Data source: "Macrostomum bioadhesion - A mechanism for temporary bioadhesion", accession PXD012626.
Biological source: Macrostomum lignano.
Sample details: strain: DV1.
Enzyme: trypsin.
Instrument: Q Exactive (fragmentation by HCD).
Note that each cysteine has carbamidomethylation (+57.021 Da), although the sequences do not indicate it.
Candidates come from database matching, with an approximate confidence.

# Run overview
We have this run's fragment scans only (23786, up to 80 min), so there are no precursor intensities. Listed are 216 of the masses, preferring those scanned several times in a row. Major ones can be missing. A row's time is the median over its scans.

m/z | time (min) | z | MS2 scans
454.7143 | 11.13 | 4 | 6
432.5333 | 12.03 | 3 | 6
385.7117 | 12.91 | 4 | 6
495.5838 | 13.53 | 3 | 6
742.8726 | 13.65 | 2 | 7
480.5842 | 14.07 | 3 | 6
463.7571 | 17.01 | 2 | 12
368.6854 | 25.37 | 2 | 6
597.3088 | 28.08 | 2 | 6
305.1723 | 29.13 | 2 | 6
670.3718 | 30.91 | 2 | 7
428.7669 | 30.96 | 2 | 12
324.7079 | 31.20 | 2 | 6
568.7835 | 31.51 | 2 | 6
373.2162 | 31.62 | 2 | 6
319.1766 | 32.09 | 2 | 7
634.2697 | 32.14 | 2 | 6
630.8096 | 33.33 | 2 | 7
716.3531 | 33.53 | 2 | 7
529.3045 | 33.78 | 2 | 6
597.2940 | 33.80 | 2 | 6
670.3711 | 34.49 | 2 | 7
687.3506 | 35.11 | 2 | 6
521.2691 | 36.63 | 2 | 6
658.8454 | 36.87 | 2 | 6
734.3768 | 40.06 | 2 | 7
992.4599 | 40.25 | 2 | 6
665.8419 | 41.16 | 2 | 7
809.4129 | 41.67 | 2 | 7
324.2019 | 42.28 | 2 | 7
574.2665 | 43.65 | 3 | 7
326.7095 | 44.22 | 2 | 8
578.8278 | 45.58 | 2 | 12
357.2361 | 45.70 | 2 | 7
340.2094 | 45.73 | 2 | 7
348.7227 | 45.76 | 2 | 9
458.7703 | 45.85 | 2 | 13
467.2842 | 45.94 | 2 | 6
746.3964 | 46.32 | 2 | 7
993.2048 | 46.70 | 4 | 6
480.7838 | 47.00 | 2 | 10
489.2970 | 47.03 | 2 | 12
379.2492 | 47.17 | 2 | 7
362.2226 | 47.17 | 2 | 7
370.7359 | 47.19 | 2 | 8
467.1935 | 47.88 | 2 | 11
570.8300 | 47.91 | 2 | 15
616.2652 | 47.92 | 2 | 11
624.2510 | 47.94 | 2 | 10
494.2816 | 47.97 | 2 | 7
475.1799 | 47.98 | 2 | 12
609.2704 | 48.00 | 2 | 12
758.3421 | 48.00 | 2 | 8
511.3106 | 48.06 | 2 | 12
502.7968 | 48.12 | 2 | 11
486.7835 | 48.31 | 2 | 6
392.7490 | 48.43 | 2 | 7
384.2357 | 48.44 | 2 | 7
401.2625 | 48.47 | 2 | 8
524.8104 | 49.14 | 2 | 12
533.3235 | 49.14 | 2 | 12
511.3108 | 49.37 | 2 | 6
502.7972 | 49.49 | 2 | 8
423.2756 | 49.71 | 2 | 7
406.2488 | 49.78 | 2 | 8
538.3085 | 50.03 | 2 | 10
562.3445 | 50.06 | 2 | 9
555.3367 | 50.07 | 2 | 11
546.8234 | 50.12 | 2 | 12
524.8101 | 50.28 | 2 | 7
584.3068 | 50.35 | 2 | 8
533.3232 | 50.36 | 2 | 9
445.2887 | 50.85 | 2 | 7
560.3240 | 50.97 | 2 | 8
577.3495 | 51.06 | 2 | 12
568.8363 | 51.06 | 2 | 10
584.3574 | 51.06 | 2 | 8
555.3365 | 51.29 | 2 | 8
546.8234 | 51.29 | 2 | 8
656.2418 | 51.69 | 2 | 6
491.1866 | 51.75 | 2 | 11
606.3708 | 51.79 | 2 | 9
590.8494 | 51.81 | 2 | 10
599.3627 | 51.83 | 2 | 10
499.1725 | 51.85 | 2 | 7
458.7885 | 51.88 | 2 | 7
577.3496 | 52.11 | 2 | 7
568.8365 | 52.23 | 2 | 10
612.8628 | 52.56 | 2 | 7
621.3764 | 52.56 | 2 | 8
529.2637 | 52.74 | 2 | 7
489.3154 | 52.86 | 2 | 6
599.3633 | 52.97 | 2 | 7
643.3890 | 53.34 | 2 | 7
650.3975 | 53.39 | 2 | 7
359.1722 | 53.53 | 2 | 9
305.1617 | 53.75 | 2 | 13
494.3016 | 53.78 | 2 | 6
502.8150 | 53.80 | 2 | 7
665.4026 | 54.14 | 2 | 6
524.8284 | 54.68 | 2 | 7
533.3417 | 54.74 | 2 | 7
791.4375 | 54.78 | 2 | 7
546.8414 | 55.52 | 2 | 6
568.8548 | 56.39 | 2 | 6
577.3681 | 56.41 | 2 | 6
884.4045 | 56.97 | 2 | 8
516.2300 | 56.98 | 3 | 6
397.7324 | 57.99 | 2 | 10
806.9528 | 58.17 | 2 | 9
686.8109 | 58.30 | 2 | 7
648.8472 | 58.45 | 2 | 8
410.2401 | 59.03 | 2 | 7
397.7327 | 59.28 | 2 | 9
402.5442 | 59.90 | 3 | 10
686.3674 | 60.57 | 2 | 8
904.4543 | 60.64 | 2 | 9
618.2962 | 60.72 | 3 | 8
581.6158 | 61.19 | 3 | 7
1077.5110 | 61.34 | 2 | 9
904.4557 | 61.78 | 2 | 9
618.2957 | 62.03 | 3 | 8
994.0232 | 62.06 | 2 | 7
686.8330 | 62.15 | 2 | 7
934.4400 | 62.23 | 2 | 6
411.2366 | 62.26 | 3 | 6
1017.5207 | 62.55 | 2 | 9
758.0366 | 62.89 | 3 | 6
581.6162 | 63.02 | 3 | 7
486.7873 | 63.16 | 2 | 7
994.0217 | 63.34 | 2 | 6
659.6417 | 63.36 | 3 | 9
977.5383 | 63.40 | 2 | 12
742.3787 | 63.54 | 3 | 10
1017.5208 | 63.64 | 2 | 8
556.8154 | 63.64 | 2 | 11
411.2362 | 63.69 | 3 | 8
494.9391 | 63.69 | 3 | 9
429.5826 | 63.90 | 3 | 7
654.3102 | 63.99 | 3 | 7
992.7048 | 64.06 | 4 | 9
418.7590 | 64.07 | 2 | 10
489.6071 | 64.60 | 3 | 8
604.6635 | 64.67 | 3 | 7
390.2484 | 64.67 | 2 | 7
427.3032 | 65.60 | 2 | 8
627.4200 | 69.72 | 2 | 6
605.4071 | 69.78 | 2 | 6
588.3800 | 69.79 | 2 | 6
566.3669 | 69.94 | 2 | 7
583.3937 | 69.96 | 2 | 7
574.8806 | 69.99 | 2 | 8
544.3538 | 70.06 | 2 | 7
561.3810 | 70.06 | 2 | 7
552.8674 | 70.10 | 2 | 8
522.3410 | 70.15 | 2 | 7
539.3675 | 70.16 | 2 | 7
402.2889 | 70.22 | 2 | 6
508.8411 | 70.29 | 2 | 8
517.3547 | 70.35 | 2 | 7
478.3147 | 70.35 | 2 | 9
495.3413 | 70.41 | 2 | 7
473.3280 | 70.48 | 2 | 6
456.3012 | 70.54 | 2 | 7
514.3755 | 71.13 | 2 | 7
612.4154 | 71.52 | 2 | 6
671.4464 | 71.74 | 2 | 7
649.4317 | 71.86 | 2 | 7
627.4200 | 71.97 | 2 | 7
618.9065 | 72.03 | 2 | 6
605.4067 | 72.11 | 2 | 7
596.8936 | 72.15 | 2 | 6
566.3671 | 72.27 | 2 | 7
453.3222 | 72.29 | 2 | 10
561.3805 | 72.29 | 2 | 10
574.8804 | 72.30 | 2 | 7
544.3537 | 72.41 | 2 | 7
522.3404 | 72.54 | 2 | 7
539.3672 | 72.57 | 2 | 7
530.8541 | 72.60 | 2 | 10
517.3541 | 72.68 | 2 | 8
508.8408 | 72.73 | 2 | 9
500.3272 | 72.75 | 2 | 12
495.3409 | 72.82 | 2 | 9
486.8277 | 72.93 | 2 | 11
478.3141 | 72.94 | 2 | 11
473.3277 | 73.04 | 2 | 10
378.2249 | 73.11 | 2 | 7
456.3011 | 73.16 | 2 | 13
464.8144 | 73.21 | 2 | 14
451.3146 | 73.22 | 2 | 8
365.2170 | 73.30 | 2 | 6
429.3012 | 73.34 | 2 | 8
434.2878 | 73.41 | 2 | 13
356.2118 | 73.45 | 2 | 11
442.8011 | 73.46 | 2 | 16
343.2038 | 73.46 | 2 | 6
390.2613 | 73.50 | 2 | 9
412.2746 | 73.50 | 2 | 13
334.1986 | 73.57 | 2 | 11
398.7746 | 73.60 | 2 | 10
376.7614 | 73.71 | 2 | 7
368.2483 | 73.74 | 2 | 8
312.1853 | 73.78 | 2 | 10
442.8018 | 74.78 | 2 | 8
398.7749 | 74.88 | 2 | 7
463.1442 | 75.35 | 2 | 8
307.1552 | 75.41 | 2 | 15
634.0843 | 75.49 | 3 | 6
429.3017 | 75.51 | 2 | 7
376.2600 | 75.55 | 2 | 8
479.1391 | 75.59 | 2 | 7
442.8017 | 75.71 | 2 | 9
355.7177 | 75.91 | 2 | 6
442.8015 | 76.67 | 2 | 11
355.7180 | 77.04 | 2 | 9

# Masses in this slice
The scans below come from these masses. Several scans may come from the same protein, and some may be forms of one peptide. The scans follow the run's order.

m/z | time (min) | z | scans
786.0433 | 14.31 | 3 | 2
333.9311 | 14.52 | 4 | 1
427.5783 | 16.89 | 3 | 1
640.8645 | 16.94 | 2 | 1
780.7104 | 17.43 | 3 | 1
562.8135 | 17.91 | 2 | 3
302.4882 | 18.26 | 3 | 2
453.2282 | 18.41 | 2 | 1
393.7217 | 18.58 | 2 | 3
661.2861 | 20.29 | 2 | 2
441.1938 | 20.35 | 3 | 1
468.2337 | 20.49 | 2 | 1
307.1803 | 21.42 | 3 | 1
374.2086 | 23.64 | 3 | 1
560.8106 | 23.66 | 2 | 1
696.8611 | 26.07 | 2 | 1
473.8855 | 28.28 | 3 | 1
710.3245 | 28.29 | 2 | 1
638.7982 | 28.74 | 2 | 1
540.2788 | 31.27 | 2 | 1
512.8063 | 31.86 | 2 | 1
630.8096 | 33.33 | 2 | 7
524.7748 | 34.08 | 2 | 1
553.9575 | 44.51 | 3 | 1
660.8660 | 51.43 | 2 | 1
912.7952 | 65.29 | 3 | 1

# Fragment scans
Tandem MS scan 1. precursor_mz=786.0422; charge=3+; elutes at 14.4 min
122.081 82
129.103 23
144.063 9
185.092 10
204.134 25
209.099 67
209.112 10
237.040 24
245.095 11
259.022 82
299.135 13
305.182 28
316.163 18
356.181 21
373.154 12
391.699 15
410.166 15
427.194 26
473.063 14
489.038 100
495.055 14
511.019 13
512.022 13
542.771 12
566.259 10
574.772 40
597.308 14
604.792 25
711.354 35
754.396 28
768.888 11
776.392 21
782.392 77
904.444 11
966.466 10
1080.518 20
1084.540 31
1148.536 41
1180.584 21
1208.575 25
Call: RPASANNAPSNQPM(+15.99)QSQQQTGK
Probability: 90%
Source protein: RRM domain-containing protein (BOX15_Mlig001018g11, A0A267GLZ9)
Fragment matches: y1-H2O 129.103 | y2 204.134 | internal PSN 299.135 | y3 305.182 | b7 2+ 356.181 | internal QPM(+15.99) 373.154 | b8 2+ 391.699 | internal PSNQ 427.194 | y10-CH4SO 2+ 542.771 | y10-NH3 2+ 566.259 | y10 2+ 574.772 | b6 597.308 | b12 2+ 604.792 | b7 711.354 | a8 754.396 | y7 776.392 | b8 782.392 | y8 904.444 | b10 966.466 | b11 1080.518 | y10-CH4SO 1084.540 | y10 1148.536 | a12 1180.584 | b12 1208.575

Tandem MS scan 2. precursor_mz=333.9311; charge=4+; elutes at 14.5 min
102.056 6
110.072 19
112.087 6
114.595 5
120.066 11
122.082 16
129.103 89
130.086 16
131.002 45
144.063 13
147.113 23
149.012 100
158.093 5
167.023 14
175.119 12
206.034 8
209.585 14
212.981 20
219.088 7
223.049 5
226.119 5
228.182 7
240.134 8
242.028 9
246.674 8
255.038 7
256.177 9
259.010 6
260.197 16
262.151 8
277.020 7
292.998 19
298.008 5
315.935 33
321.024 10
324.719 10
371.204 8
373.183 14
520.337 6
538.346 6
Call: IEKGEASDKDIK
Probability: 60%
Could also be: none of these (40%)
Source protein: PWWP domain-containing protein (A0A1I8F3K2), if the peptide is right
Fragment matches: imm. E 102.056 | y1-H2O 129.103 | y1-NH3 130.086 | y1 147.113 | y2 260.197

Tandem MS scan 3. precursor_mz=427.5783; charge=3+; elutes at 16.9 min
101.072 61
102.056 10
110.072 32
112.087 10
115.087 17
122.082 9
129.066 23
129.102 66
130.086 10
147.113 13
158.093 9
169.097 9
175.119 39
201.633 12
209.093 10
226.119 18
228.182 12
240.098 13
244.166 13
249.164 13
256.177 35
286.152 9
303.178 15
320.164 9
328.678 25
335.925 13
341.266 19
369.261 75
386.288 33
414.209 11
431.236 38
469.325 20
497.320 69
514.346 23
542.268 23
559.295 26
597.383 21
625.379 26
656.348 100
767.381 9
Call: RVLQQPQQQR
Probability: 99%
Source protein: RRM domain-containing protein (BOX15_Mlig001018g11, A0A267GLZ9)
Fragment matches: imm. Q 101.072 | imm. R-NH3 112.087 | y1-NH3 158.093 | y1 175.119 | internal QP 226.119 | a2 228.182 | b4 2+ 249.164 | b2 256.177 | y2-NH3 286.152 | y2 303.178 | y5-NH3 2+ 320.164 | y5 2+ 328.678 | a3 341.266 | b3 369.261 | y3-NH3 414.209 | y3 431.236 | a4 469.325 | b4 497.320 | y4-NH3 542.268 | y4 559.295 | a5 597.383 | b5 625.379 | y5 656.348 | y6-NH3 767.381

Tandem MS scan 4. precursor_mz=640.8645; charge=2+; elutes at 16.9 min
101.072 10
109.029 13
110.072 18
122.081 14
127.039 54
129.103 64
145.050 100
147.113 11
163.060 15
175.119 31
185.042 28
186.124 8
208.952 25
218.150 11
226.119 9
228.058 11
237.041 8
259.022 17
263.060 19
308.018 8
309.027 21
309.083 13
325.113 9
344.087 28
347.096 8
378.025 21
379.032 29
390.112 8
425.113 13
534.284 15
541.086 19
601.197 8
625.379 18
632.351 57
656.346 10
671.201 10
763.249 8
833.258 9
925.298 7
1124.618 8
The same neutral mass as scan 3, at another charge and at about the same time. The peaks in common include that scan's b5, y1 and y5.
Call: RVLQQPQQQR
Probability: 90%
Source protein: RRM domain-containing protein (BOX15_Mlig001018g11, A0A267GLZ9)
Fragment matches: imm. Q 101.072 | y1 175.119 | b5 625.379 | precursor-NH3 2+ 632.351 | y5 656.346 | y9 1124.618

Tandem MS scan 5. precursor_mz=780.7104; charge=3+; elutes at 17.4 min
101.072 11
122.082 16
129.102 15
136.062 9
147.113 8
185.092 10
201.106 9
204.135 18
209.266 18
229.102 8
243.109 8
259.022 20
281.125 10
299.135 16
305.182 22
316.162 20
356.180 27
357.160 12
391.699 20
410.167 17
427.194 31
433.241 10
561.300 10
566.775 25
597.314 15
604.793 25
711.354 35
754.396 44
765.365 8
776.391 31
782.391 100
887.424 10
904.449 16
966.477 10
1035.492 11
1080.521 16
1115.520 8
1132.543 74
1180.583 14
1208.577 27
Relative to scan 1, the neutral mass is about 16.00 Da lighter. Shared peaks include scan 1's b10, b11, b12, b12 2+, y2, y3, y7 and y8. Shifted by that mass, divided by the ion's charge: that scan's y10 to 1132.543, y10 2+ to 566.775.
Call: RPASANNAPSNQPMQSQQQTGK
Probability: 99%
Source protein: RRM domain-containing protein (BOX15_Mlig001018g11, A0A267GLZ9)
Fragment matches: imm. Q 101.072 | y1-H2O 129.102 | y1 147.113 | internal PS 185.092 | internal PM-CO 201.106 | y2 204.135 | internal PM 229.102 | internal NQ 243.109 | internal PSN-H2O 281.125 | internal PSN 299.135 | y3 305.182 | b7 2+ 356.180 | internal QPM 357.160 | b8 2+ 391.699 | internal PSNQ 427.194 | y4 433.241 | y5 561.300 | y10 2+ 566.775 | b6 597.314 | b12 2+ 604.793 | b7 711.354 | a8 754.396 | b8-NH3 765.365 | y7 776.391 | b8 782.391 | y8-NH3 887.424 | y8 904.449 | b10 966.477 | y9 1035.492 | b11 1080.521 | y10-NH3 1115.520 | y10 1132.543 | a12 1180.583 | b12 1208.577

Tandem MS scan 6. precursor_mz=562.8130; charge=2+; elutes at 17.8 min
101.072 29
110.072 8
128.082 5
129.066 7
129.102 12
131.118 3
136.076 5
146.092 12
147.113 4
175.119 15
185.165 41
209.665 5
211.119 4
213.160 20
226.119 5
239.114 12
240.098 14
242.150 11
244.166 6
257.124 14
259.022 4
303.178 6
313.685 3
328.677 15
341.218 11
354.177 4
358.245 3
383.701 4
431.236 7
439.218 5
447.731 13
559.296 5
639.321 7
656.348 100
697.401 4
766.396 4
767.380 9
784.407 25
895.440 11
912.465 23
Relative to scan 3, the neutral mass is about 156.10 Da lighter. The peaks in common include that scan's y1, y2, y3, y4, y5 and y5 2+. Moved by the same mass: scan 3's b3 to 213.160 (b2 here), b4 to 341.218 (b3 here).
Call: VLQQPQQQR
Probability: 99%
Source protein: RRM domain-containing protein (BOX15_Mlig001018g11, A0A267GLZ9)
Fragment matches: imm. Q 101.072 | y1 175.119 | a2 185.165 | b2 213.160 | internal QP 226.119 | internal LQ 242.150 | internal QQ 257.124 | y2 303.178 | y5 2+ 328.677 | b3 341.218 | internal QQP 354.177 | y3 431.236 | y4 559.296 | y5-NH3 639.321 | y5 656.348 | y6-NH3 767.380 | y6 784.407 | y7-NH3 895.440 | y7 912.465

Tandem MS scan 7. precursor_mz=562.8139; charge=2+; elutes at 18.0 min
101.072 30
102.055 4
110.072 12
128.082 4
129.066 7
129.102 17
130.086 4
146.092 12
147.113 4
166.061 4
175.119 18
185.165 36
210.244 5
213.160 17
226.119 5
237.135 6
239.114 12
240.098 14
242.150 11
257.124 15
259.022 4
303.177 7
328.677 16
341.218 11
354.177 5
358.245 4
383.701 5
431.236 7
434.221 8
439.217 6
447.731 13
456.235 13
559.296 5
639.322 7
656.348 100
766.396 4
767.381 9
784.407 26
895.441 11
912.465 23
Same precursor as scan 6 and at about the same time. The peaks in common include that scan's y1, y2, y3, y4, y5, y5 2+, y6 and y7.
Call: VLQQPQQQR
Probability: 99%
Source protein: RRM domain-containing protein (BOX15_Mlig001018g11, A0A267GLZ9)
Fragment matches: imm. Q 101.072 | y1 175.119 | a2 185.165 | b2 213.160 | internal QP 226.119 | internal LQ 242.150 | internal QQ 257.124 | y2 303.177 | y5 2+ 328.677 | b3 341.218 | internal QQP 354.177 | y3 431.236 | y4 559.296 | y5-NH3 639.322 | y5 656.348 | y6-NH3 767.381 | y6 784.407 | y7-NH3 895.441 | y7 912.465

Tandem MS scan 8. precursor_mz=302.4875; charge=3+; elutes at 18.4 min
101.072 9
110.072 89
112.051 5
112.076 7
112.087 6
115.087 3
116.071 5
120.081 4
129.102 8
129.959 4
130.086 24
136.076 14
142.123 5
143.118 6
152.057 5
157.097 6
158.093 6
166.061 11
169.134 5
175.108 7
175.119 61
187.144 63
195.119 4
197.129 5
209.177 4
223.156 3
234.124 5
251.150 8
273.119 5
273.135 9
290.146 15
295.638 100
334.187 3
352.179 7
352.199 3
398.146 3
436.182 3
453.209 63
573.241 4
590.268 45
Call: TTIHYDR
Probability: 99%
Source protein: RRM domain-containing protein (BOX15_Mlig001018g11, A0A267GLZ9)
Fragment matches: imm. H 110.072 | imm. R-NH3 112.087 | imm. Y 136.076 | y1-NH3 158.093 | a2 175.108 | y1 175.119 | internal IH-CO 223.156 | internal IH 251.150 | y2-NH3 273.119 | y2 290.146 | y4 2+ 295.638 | internal TIH-H2O 334.187 | y5 2+ 352.179 | internal TIH 352.199 | y3-NH3 436.182 | y3 453.209 | y4-NH3 573.241 | y4 590.268

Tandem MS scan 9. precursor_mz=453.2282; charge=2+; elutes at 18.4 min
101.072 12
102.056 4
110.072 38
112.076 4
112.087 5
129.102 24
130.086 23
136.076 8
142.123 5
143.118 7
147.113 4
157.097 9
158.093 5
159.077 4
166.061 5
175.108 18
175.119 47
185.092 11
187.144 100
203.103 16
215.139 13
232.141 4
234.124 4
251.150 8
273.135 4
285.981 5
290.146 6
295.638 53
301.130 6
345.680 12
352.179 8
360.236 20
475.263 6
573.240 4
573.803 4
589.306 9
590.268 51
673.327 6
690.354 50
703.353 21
The same neutral mass as scan 8, at another charge and at about the same time. Shared peaks include that scan's y1, y2, y4, y4 2+ and y5 2+.
Call: TTIHYDR
Probability: 85%
Could also be: none of these (15%)
Source protein: RRM domain-containing protein (BOX15_Mlig001018g11, A0A267GLZ9)
Fragment matches: imm. H 110.072 | imm. R-NH3 112.087 | imm. Y 136.076 | y1-NH3 158.093 | a2 175.108 | y1 175.119 | b2-H2O 185.092 | internal TI-CO 187.144 | b2 203.103 | internal TI 215.139 | internal IH 251.150 | internal HY-CO 273.135 | y2 290.146 | y4 2+ 295.638 | internal HY 301.130 | y5 2+ 352.179 | y4-NH3 573.240 | y4 590.268 | y5 703.353

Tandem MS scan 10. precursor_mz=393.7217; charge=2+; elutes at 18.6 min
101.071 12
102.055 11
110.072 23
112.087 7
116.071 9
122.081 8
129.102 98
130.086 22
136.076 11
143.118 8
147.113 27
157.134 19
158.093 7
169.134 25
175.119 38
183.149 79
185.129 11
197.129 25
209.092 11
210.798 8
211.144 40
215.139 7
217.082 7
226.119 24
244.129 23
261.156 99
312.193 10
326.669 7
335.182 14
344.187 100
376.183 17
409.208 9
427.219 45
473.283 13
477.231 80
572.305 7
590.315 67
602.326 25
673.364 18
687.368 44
Call: VPLTDNK
Probability: 99%
Source protein: Large ribosomal subunit protein uL30 (BOX15_Mlig011326g1, A0A267DXT0)
Fragment matches: y1-H2O 129.102 | y1-NH3 130.086 | y1 147.113 | a2 169.134 | internal PL-CO 183.149 | b2 197.129 | internal PL 211.144 | internal LT 215.139 | internal TD 217.082 | y2-NH3 244.129 | y2 261.156 | internal PLT 312.193 | y6-H2O 2+ 335.182 | y6 2+ 344.187 | y3 376.183 | internal PLTD 427.219 | y4 477.231 | y5-H2O 572.305 | y5 590.315 | y6 687.368

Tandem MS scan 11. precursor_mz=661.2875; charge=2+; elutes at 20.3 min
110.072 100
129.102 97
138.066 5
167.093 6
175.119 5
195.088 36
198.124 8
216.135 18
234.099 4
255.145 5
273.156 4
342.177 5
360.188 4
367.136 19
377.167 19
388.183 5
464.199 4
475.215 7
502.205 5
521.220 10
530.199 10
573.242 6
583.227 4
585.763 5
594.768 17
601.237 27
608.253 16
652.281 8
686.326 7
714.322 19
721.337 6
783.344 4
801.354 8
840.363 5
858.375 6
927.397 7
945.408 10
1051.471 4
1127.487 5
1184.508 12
Call: HGGDYALSGSKDD
Probability: 99%
Source protein: Receptor expression-enhancing protein (A0A1I8HXC2)
Fragment matches: imm. H 110.072 | a2 167.093 | b2 195.088 | internal SK-H2O 198.124 | internal SK 216.135 | b3-H2O 234.099 | internal GSK-H2O 255.145 | internal GSK 273.156 | internal SGSK 360.188 | b4 367.136 | y3 377.167 | internal GSKD 388.183 | y4 464.199 | a5 502.205 | y5 521.220 | b5 530.199 | a6 573.242 | b6-H2O 583.227 | b12-H2O 2+ 585.763 | b12 2+ 594.768 | b6 601.237 | y6 608.253 | precursor-H2O 2+ 652.281 | a7 686.326 | b7 714.322 | y7 721.337 | b8-H2O 783.344 | b8 801.354 | b9-H2O 840.363 | b9 858.375 | b10-H2O 927.397 | b10 945.408 | y11 1127.487 | y12 1184.508

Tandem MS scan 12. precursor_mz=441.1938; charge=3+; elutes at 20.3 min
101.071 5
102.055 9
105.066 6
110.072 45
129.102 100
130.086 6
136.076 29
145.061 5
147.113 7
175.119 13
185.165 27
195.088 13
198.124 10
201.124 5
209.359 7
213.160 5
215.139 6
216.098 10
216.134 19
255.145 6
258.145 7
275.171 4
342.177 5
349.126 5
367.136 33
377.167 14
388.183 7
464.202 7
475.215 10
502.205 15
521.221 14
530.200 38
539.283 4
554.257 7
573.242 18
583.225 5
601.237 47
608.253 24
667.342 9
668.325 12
Same neutral mass as scan 11, in a different charge state and at about the same time. Recurring here: scan 11's b2, b4, b5, b6, y3, y4, y5 and y6.
Call: HGGDYALSGSKDD
Probability: 99%
Source protein: Receptor expression-enhancing protein (A0A1I8HXC2)
Fragment matches: imm. H 110.072 | imm. Y 136.076 | internal SG 145.061 | b2 195.088 | internal SK-H2O 198.124 | internal LS 201.124 | internal SK 216.134 | internal LSG 258.145 | b4-H2O 349.126 | b4 367.136 | y3 377.167 | internal GSKD 388.183 | y4 464.202 | a5 502.205 | y5 521.221 | b5 530.200 | a6 573.242 | b6-H2O 583.225 | b6 601.237 | y6 608.253

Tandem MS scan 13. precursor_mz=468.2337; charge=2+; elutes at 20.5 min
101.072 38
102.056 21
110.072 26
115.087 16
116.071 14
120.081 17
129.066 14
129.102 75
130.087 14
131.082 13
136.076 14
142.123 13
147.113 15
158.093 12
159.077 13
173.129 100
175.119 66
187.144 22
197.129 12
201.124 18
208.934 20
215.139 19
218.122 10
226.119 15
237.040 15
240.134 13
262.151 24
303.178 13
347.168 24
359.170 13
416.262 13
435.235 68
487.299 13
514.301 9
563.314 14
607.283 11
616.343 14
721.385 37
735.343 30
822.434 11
Call: TVQGDPYR
Probability: 65%
Could also be: none of these (35%)
Source protein: Transglutaminase-like domain-containing protein (BOX15_Mlig001912g1, A0A267DG49), if the peptide is right
Fragment matches: imm. Q 101.072 | imm. Y 136.076 | y1-NH3 158.093 | a2 173.129 | y1 175.119 | b2 201.124 | y6-H2O 2+ 359.170 | y3 435.235 | y5 607.283 | y6 735.343

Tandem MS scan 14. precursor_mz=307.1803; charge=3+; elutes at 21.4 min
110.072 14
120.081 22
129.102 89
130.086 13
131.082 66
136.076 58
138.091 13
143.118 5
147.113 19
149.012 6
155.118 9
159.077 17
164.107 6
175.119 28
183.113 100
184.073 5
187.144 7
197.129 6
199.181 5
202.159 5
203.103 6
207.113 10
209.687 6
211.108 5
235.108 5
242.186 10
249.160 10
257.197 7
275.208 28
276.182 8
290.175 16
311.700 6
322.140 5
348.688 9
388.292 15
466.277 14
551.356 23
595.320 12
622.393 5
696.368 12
Call: VGPDLYKK
Probability: 65%
Could also be: none of these (35%)
Source protein: HMG box domain-containing protein (A0A1I8GT56), if the peptide is right
Fragment matches: a2 129.102 | y1-NH3 130.086 | imm. Y 136.076 | y1 147.113 | y2-H2O 257.197 | y2 275.208 | y4 2+ 276.182 | y4 551.356

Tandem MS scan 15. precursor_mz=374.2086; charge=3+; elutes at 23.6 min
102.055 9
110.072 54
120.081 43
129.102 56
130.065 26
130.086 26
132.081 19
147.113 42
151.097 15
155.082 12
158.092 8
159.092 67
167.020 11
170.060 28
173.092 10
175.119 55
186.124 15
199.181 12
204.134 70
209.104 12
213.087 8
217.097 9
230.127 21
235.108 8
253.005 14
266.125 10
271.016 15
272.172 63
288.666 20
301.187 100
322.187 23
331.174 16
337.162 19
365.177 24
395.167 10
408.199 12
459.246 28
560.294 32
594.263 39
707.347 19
Call: AQHAGELIPGK
Probability: 99%
Source protein: Uncharacterized protein (BOX15_Mlig007819g1, A0A267G073)
Fragment matches: imm. E 102.055 | imm. H 110.072 | y1-H2O 129.102 | y1-NH3 130.086 | y1 147.113 | y3 2+ 151.097 | y2-H2O 186.124 | y2 204.134 | internal HAG 266.125 | y3 301.187 | b3 337.162 | internal HAGE 395.167 | b4 408.199 | b9 2+ 459.246 | b6 594.263 | b7 707.347

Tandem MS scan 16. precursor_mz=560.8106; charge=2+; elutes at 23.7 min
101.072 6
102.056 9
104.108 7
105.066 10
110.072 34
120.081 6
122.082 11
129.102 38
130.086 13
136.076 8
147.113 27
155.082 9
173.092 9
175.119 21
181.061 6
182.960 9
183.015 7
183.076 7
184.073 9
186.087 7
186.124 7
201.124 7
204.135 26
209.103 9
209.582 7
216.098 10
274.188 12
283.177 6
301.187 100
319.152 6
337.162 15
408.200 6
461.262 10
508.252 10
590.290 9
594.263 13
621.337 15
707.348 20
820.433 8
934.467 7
The same neutral mass as scan 15, in a different charge state and at about the same time. Recurring here: that scan's b3, b4, b6, b7, y1, y2 and y3.
Call: AQHAGELIPGK
Probability: 99%
Source protein: Uncharacterized protein (BOX15_Mlig007819g1, A0A267G073)
Fragment matches: imm. Q 101.072 | imm. E 102.056 | imm. H 110.072 | y1-H2O 129.102 | y1-NH3 130.086 | y1 147.113 | internal PG 155.082 | b2-NH3 183.076 | y2-H2O 186.124 | y2 204.135 | internal HA 209.103 | y3-H2O 283.177 | y3 301.187 | b3-H2O 319.152 | b3 337.162 | b4 408.200 | y9 2+ 461.262 | b6 594.263 | b7 707.348 | b8 820.433

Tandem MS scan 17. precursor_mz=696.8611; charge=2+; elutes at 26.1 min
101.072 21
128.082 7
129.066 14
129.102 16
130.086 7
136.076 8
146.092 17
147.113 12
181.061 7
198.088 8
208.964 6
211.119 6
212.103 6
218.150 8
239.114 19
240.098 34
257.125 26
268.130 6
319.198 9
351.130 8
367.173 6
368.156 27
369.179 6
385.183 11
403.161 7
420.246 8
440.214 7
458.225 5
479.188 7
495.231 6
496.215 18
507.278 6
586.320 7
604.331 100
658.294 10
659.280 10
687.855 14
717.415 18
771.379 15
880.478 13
Call: QQQQYIPSTTAK
Probability: 99%
Source protein: Transglutaminase-like domain-containing protein (BOX15_Mlig001912g1, A0A267DG49)
Fragment matches: a1 101.072 | y1-H2O 129.102 | y1-NH3 130.086 | imm. Y 136.076 | y1 147.113 | y2 218.150 | b2-H2O 239.114 | b2-NH3 240.098 | b2 257.125 | y3 319.198 | b3-H2O 367.173 | b3-NH3 368.156 | b3 385.183 | y4 420.246 | internal PSTTA 458.225 | b4-H2O 495.231 | b4-NH3 496.215 | y5 507.278 | y6-H2O 586.320 | y6 604.331 | b5-H2O 658.294 | b5-NH3 659.280 | precursor-H2O 2+ 687.855 | y7 717.415 | b6-H2O 771.379 | y8 880.478

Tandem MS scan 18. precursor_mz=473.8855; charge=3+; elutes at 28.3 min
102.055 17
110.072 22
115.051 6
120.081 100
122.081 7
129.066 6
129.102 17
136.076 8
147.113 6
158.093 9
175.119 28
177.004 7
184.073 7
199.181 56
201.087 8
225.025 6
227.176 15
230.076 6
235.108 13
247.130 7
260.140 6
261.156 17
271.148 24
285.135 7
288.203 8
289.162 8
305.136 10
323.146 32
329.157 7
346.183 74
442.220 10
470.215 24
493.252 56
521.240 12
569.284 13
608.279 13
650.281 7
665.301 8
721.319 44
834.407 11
Call: ANHFVEGGDFGNR
Probability: 99%
Source protein: Large ribosomal subunit protein uL30 (BOX15_Mlig011326g1, A0A267DXT0)
Fragment matches: imm. E 102.055 | imm. H 110.072 | internal GG 115.051 | imm. F 120.081 | a2 158.093 | y1 175.119 | internal GGD 230.076 | y4 2+ 247.130 | internal HF 285.135 | y2 289.162 | b3-H2O 305.136 | b3 323.146 | y3-NH3 329.157 | y3 346.183 | a4 442.220 | b4 470.215 | y4 493.252 | b5 569.284 | y5 608.279 | y6 665.301
Apparently also in the isolation window: LLAEMENK [z=2] - y1 147.113 | b2 227.176 | y2 261.156 | y4 521.240 | y5 650.281 | y6 721.319 | y7 834.407

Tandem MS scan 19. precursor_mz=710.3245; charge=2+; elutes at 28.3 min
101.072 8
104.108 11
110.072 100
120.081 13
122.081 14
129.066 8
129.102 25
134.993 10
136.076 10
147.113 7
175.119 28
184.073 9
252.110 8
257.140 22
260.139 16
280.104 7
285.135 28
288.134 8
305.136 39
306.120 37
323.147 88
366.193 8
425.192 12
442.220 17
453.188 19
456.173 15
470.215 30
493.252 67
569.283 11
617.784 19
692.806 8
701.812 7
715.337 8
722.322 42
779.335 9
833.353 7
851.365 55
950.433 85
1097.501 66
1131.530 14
The same neutral mass as scan 18, at another charge and at about the same time. Shared peaks include that scan's b3, b4, b5, y1 and y4.
Call: ANHFVEGGDFGNR
Probability: 99%
Source protein: Large ribosomal subunit protein uL30 (BOX15_Mlig011326g1, A0A267DXT0)
Fragment matches: imm. H 110.072 | imm. F 120.081 | y1 175.119 | internal NH 252.110 | internal HF-CO 257.140 | internal HF 285.135 | b3-H2O 305.136 | b3-NH3 306.120 | b3 323.147 | a4 442.220 | b4-NH3 453.188 | b4 470.215 | y4 493.252 | b5 569.283 | y11 2+ 617.784 | precursor-NH3 2+ 701.812 | y7 722.322 | y8-H2O 833.353 | y8 851.365 | y9 950.433 | y10 1097.501

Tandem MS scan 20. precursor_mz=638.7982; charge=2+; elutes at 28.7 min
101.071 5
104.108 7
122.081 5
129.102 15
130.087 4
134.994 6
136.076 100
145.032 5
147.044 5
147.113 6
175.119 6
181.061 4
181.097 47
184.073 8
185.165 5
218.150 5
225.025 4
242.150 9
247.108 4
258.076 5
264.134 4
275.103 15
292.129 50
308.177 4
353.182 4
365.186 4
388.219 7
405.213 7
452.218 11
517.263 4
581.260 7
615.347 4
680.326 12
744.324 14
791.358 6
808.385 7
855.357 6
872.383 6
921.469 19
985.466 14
Call: YQLQYESM(+15.99)AK
Probability: 99%
Source protein: Large ribosomal subunit protein uL30 (BOX15_Mlig011326g1, A0A267DXT0)
Fragment matches: imm. Q 101.071 | y1-H2O 129.102 | y1-NH3 130.087 | imm. Y 136.076 | y1 147.113 | y2 218.150 | internal QL 242.150 | a2 264.134 | b2-NH3 275.103 | b2 292.129 | y3 365.186 | y4-CH4SO 388.219 | b3 405.213 | y4 452.218 | y5-CH4SO 517.263 | y5 581.260 | y6-CH4SO 680.326 | y6 744.324 | y7-CH4SO 808.385 | y7-NH3 855.357 | y7 872.383 | y8-CH4SO 921.469 | y8 985.466

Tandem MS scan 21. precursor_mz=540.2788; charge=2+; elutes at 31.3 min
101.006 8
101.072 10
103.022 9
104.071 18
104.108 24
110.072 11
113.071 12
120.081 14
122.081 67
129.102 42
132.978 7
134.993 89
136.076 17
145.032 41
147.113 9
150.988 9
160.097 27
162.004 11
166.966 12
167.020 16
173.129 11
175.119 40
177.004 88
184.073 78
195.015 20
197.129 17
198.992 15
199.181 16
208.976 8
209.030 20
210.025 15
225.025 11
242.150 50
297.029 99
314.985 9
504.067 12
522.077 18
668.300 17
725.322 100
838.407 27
Call: GALIGGYSADR
Probability: 90%
Source protein: Uncharacterized protein (BOX15_Mlig007819g1, A0A267G073)
Fragment matches: a2 101.072 | imm. Y 136.076 | y1 175.119 | b3 242.150 | y6 668.300 | y7 725.322 | y8 838.407

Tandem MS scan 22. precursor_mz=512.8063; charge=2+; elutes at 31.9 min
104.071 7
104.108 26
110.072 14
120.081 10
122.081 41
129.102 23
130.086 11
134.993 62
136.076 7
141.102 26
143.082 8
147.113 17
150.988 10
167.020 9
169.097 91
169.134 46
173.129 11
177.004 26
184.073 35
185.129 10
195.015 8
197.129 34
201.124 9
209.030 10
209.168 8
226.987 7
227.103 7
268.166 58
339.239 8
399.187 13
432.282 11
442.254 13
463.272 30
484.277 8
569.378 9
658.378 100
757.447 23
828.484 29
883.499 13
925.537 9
Call: VPAVPETALK
Probability: 99%
Source protein: Large ribosomal subunit protein uL30 (BOX15_Mlig011326g1, A0A267DXT0)
Fragment matches: y1-H2O 129.102 | y1-NH3 130.086 | internal PA-CO 141.102 | y1 147.113 | internal PA 169.097 | a2 169.134 | internal AL 185.129 | b2 197.129 | internal PE 227.103 | b3 268.166 | internal PETA 399.187 | y4 432.282 | y9 2+ 463.272 | y6 658.378 | y7 757.447 | y8 828.484 | y9 925.537

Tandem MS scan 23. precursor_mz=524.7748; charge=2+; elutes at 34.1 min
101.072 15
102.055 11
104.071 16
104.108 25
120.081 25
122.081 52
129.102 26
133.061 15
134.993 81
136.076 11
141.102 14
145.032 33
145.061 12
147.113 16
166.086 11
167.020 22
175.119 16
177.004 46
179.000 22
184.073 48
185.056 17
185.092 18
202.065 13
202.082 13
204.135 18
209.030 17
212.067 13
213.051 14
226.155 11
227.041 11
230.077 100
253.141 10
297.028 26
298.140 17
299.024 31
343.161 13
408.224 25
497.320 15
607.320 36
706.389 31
Call: DNIVAQGFGK
Probability: 99%
Source protein: Receptor expression-enhancing protein (A0A1I8HXC2)
Fragment matches: imm. Q 101.072 | imm. F 120.081 | y1-H2O 129.102 | y1 147.113 | a2 202.082 | y2 204.135 | b2-H2O 212.067 | b2-NH3 213.051 | b2 230.077 | b3 343.161 | y4 408.224 | y6 607.320 | y7 706.389

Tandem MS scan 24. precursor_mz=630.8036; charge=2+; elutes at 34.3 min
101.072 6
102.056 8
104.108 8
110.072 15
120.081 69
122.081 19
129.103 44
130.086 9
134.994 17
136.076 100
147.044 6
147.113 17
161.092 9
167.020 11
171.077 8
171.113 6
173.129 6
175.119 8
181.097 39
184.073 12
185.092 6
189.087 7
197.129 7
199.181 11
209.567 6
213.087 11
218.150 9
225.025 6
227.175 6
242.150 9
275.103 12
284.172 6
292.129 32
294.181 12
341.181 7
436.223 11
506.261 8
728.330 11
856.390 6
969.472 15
Against scan 20, the neutral mass is about 15.99 Da lighter. Recurring here: scan 20's b2, y1 and y2. Moved by the same mass: that scan's y4 to 436.223, y6 to 728.330, y7 to 856.390, y8 to 969.472.
Call: YQLQYESMAK
Probability: 99%
Source protein: Large ribosomal subunit protein uL30 (BOX15_Mlig011326g1, A0A267DXT0)
Fragment matches: imm. Q 101.072 | imm. E 102.056 | y1-H2O 129.103 | y1-NH3 130.086 | imm. Y 136.076 | y1 147.113 | y2 218.150 | b2-NH3 275.103 | b2 292.129 | y4 436.223 | y6 728.330 | y7 856.390 | y8 969.472

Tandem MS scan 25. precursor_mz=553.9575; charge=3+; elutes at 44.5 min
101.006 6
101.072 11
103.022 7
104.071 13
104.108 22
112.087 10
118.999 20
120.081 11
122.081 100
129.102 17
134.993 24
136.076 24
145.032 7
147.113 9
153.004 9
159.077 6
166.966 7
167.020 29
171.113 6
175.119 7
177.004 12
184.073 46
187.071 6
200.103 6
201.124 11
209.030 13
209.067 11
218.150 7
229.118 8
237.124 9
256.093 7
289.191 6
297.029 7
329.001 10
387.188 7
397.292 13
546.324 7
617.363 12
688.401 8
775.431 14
Call: IDSALGEAQSAASQLAK
Probability: 90%
Source protein: Receptor expression-enhancing protein (A0A1I8HXC2)
Fragment matches: imm. Q 101.072 | y1-H2O 129.102 | y1 147.113 | a2 201.124 | y2 218.150 | b2 229.118 | b4 387.188 | y5 546.324 | y6 617.363 | y7 688.401 | y8 775.431

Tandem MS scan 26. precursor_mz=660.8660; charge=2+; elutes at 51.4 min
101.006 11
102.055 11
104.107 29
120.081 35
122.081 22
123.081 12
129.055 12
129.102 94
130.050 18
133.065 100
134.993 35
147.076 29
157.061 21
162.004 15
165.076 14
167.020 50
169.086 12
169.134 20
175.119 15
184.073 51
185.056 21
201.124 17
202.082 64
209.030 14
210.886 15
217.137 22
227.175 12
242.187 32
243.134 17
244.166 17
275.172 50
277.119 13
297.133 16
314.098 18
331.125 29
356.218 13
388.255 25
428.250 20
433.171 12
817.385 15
Call: SNEFEILVLKQ with an M+1 precursor
Probability: 99%
Source protein: Uncharacterized protein (BOX15_Mlig007819g1, A0A267G073)
Fragment matches: imm. E 102.055 | imm. F 120.081 | y1-NH3 130.050 | y1 147.076 | b2-H2O 184.073 | b2-NH3 185.056 | b2 202.082 | y2 275.172 | b3-NH3 314.098 | b3 331.125 | internal EIL 356.218 | y3 388.255

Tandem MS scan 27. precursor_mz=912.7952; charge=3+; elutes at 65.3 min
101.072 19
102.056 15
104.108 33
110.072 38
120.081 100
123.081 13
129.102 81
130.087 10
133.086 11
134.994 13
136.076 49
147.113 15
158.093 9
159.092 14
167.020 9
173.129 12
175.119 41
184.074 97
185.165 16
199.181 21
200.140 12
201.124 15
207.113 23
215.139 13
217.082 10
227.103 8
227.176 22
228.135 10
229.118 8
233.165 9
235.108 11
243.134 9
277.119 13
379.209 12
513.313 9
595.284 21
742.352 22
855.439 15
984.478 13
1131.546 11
Call: LLISNLDFGVTDSDLFELFSEFGR with an M+2 precursor
Probability: 90%
Source protein: RRM domain-containing protein (BOX15_Mlig001018g11, A0A267GLZ9)
Fragment matches: imm. E 102.056 | imm. F 120.081 | y1-NH3 158.093 | y1 175.119 | a2 199.181 | b2 227.176 | y3 379.209 | y5 595.284 | y6 742.352 | y7 855.439 | y8 984.478 | y9 1131.546

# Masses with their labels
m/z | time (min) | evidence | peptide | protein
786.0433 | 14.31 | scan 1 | RPASANNAPSNQPM(+15.99)QSQQQTGK | RRM domain-containing protein (A0A267GLZ9)
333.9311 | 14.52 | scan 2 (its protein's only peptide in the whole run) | IEKGEASDKDIK (uncertain) | PWWP domain-containing protein (A0A1I8F3K2), if the peptide is right (rests on one peptide)
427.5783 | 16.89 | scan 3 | RVLQQPQQQR | RRM domain-containing protein (A0A267GLZ9)
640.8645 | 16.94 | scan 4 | RVLQQPQQQR | RRM domain-containing protein (A0A267GLZ9)
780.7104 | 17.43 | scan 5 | RPASANNAPSNQPMQSQQQTGK | RRM domain-containing protein (A0A267GLZ9)
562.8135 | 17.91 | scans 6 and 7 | VLQQPQQQR | RRM domain-containing protein (A0A267GLZ9)
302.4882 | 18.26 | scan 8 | TTIHYDR | RRM domain-containing protein (A0A267GLZ9)
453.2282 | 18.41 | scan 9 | TTIHYDR | RRM domain-containing protein (A0A267GLZ9)
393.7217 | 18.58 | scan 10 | VPLTDNK | Large ribosomal subunit protein uL30 (A0A267DXT0)
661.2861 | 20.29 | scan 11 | HGGDYALSGSKDD | Receptor expression-enhancing protein (A0A1I8HXC2)
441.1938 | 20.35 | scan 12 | HGGDYALSGSKDD | Receptor expression-enhancing protein (A0A1I8HXC2)
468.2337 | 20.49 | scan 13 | TVQGDPYR (uncertain) | Transglutaminase-like domain-containing protein (A0A267DG49), if the peptide is right
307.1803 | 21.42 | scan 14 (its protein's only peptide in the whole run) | VGPDLYKK (uncertain) | HMG box domain-containing protein (A0A1I8GT56), if the peptide is right (rests on one peptide)
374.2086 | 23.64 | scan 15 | AQHAGELIPGK | Uncharacterized protein (A0A267G073)
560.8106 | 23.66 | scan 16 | AQHAGELIPGK | Uncharacterized protein (A0A267G073)
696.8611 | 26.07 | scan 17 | QQQQYIPSTTAK | Transglutaminase-like domain-containing protein (A0A267DG49)
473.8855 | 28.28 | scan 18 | ANHFVEGGDFGNR | Large ribosomal subunit protein uL30 (A0A267DXT0)
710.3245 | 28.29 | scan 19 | ANHFVEGGDFGNR | Large ribosomal subunit protein uL30 (A0A267DXT0)
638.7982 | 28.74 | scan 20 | YQLQYESM(+15.99)AK | Large ribosomal subunit protein uL30 (A0A267DXT0)
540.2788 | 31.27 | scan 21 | GALIGGYSADR | Uncharacterized protein (A0A267G073)
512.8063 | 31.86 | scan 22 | VPAVPETALK | Large ribosomal subunit protein uL30 (A0A267DXT0)
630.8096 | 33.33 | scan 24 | YQLQYESMAK | Large ribosomal subunit protein uL30 (A0A267DXT0)
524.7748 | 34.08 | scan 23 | DNIVAQGFGK | Receptor expression-enhancing protein (A0A1I8HXC2)
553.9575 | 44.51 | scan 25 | IDSALGEAQSAASQLAK | Receptor expression-enhancing protein (A0A1I8HXC2)
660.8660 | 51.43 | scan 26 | SNEFEILVLKQ with an M+1 precursor | Uncharacterized protein (A0A267G073)
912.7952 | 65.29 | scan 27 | LLISNLDFGVTDSDLFELFSEFGR with an M+2 precursor | RRM domain-containing protein (A0A267GLZ9)

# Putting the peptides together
- Scans 1, 3, 4, 5, 6, 7, 8, 9 and 27: 5 peptides of RRM domain-containing protein (BOX15_Mlig001018g11, A0A267GLZ9). These scans cover residues 55-100, 104-110 and 163-172 of its 237 residues.
- Scans 10, 18, 19, 20, 22 and 24: 4 peptides of Large ribosomal subunit protein uL30 (BOX15_Mlig011326g1, A0A267DXT0). These scans cover residues 13-22, 59-68, 169-175 and 226-238 of its 250 residues.
- Scans 11, 12, 23 and 25: 3 peptides of Receptor expression-enhancing protein (A0A1I8HXC2). These scans cover residues 14-23, 150-166 and 175-187 of its 187 residues.
- Scans 15, 16, 21 and 26: 3 peptides of Uncharacterized protein (BOX15_Mlig007819g1, A0A267G073). These scans cover residues 57-67, 117-127 and 164-174 of its 174 residues.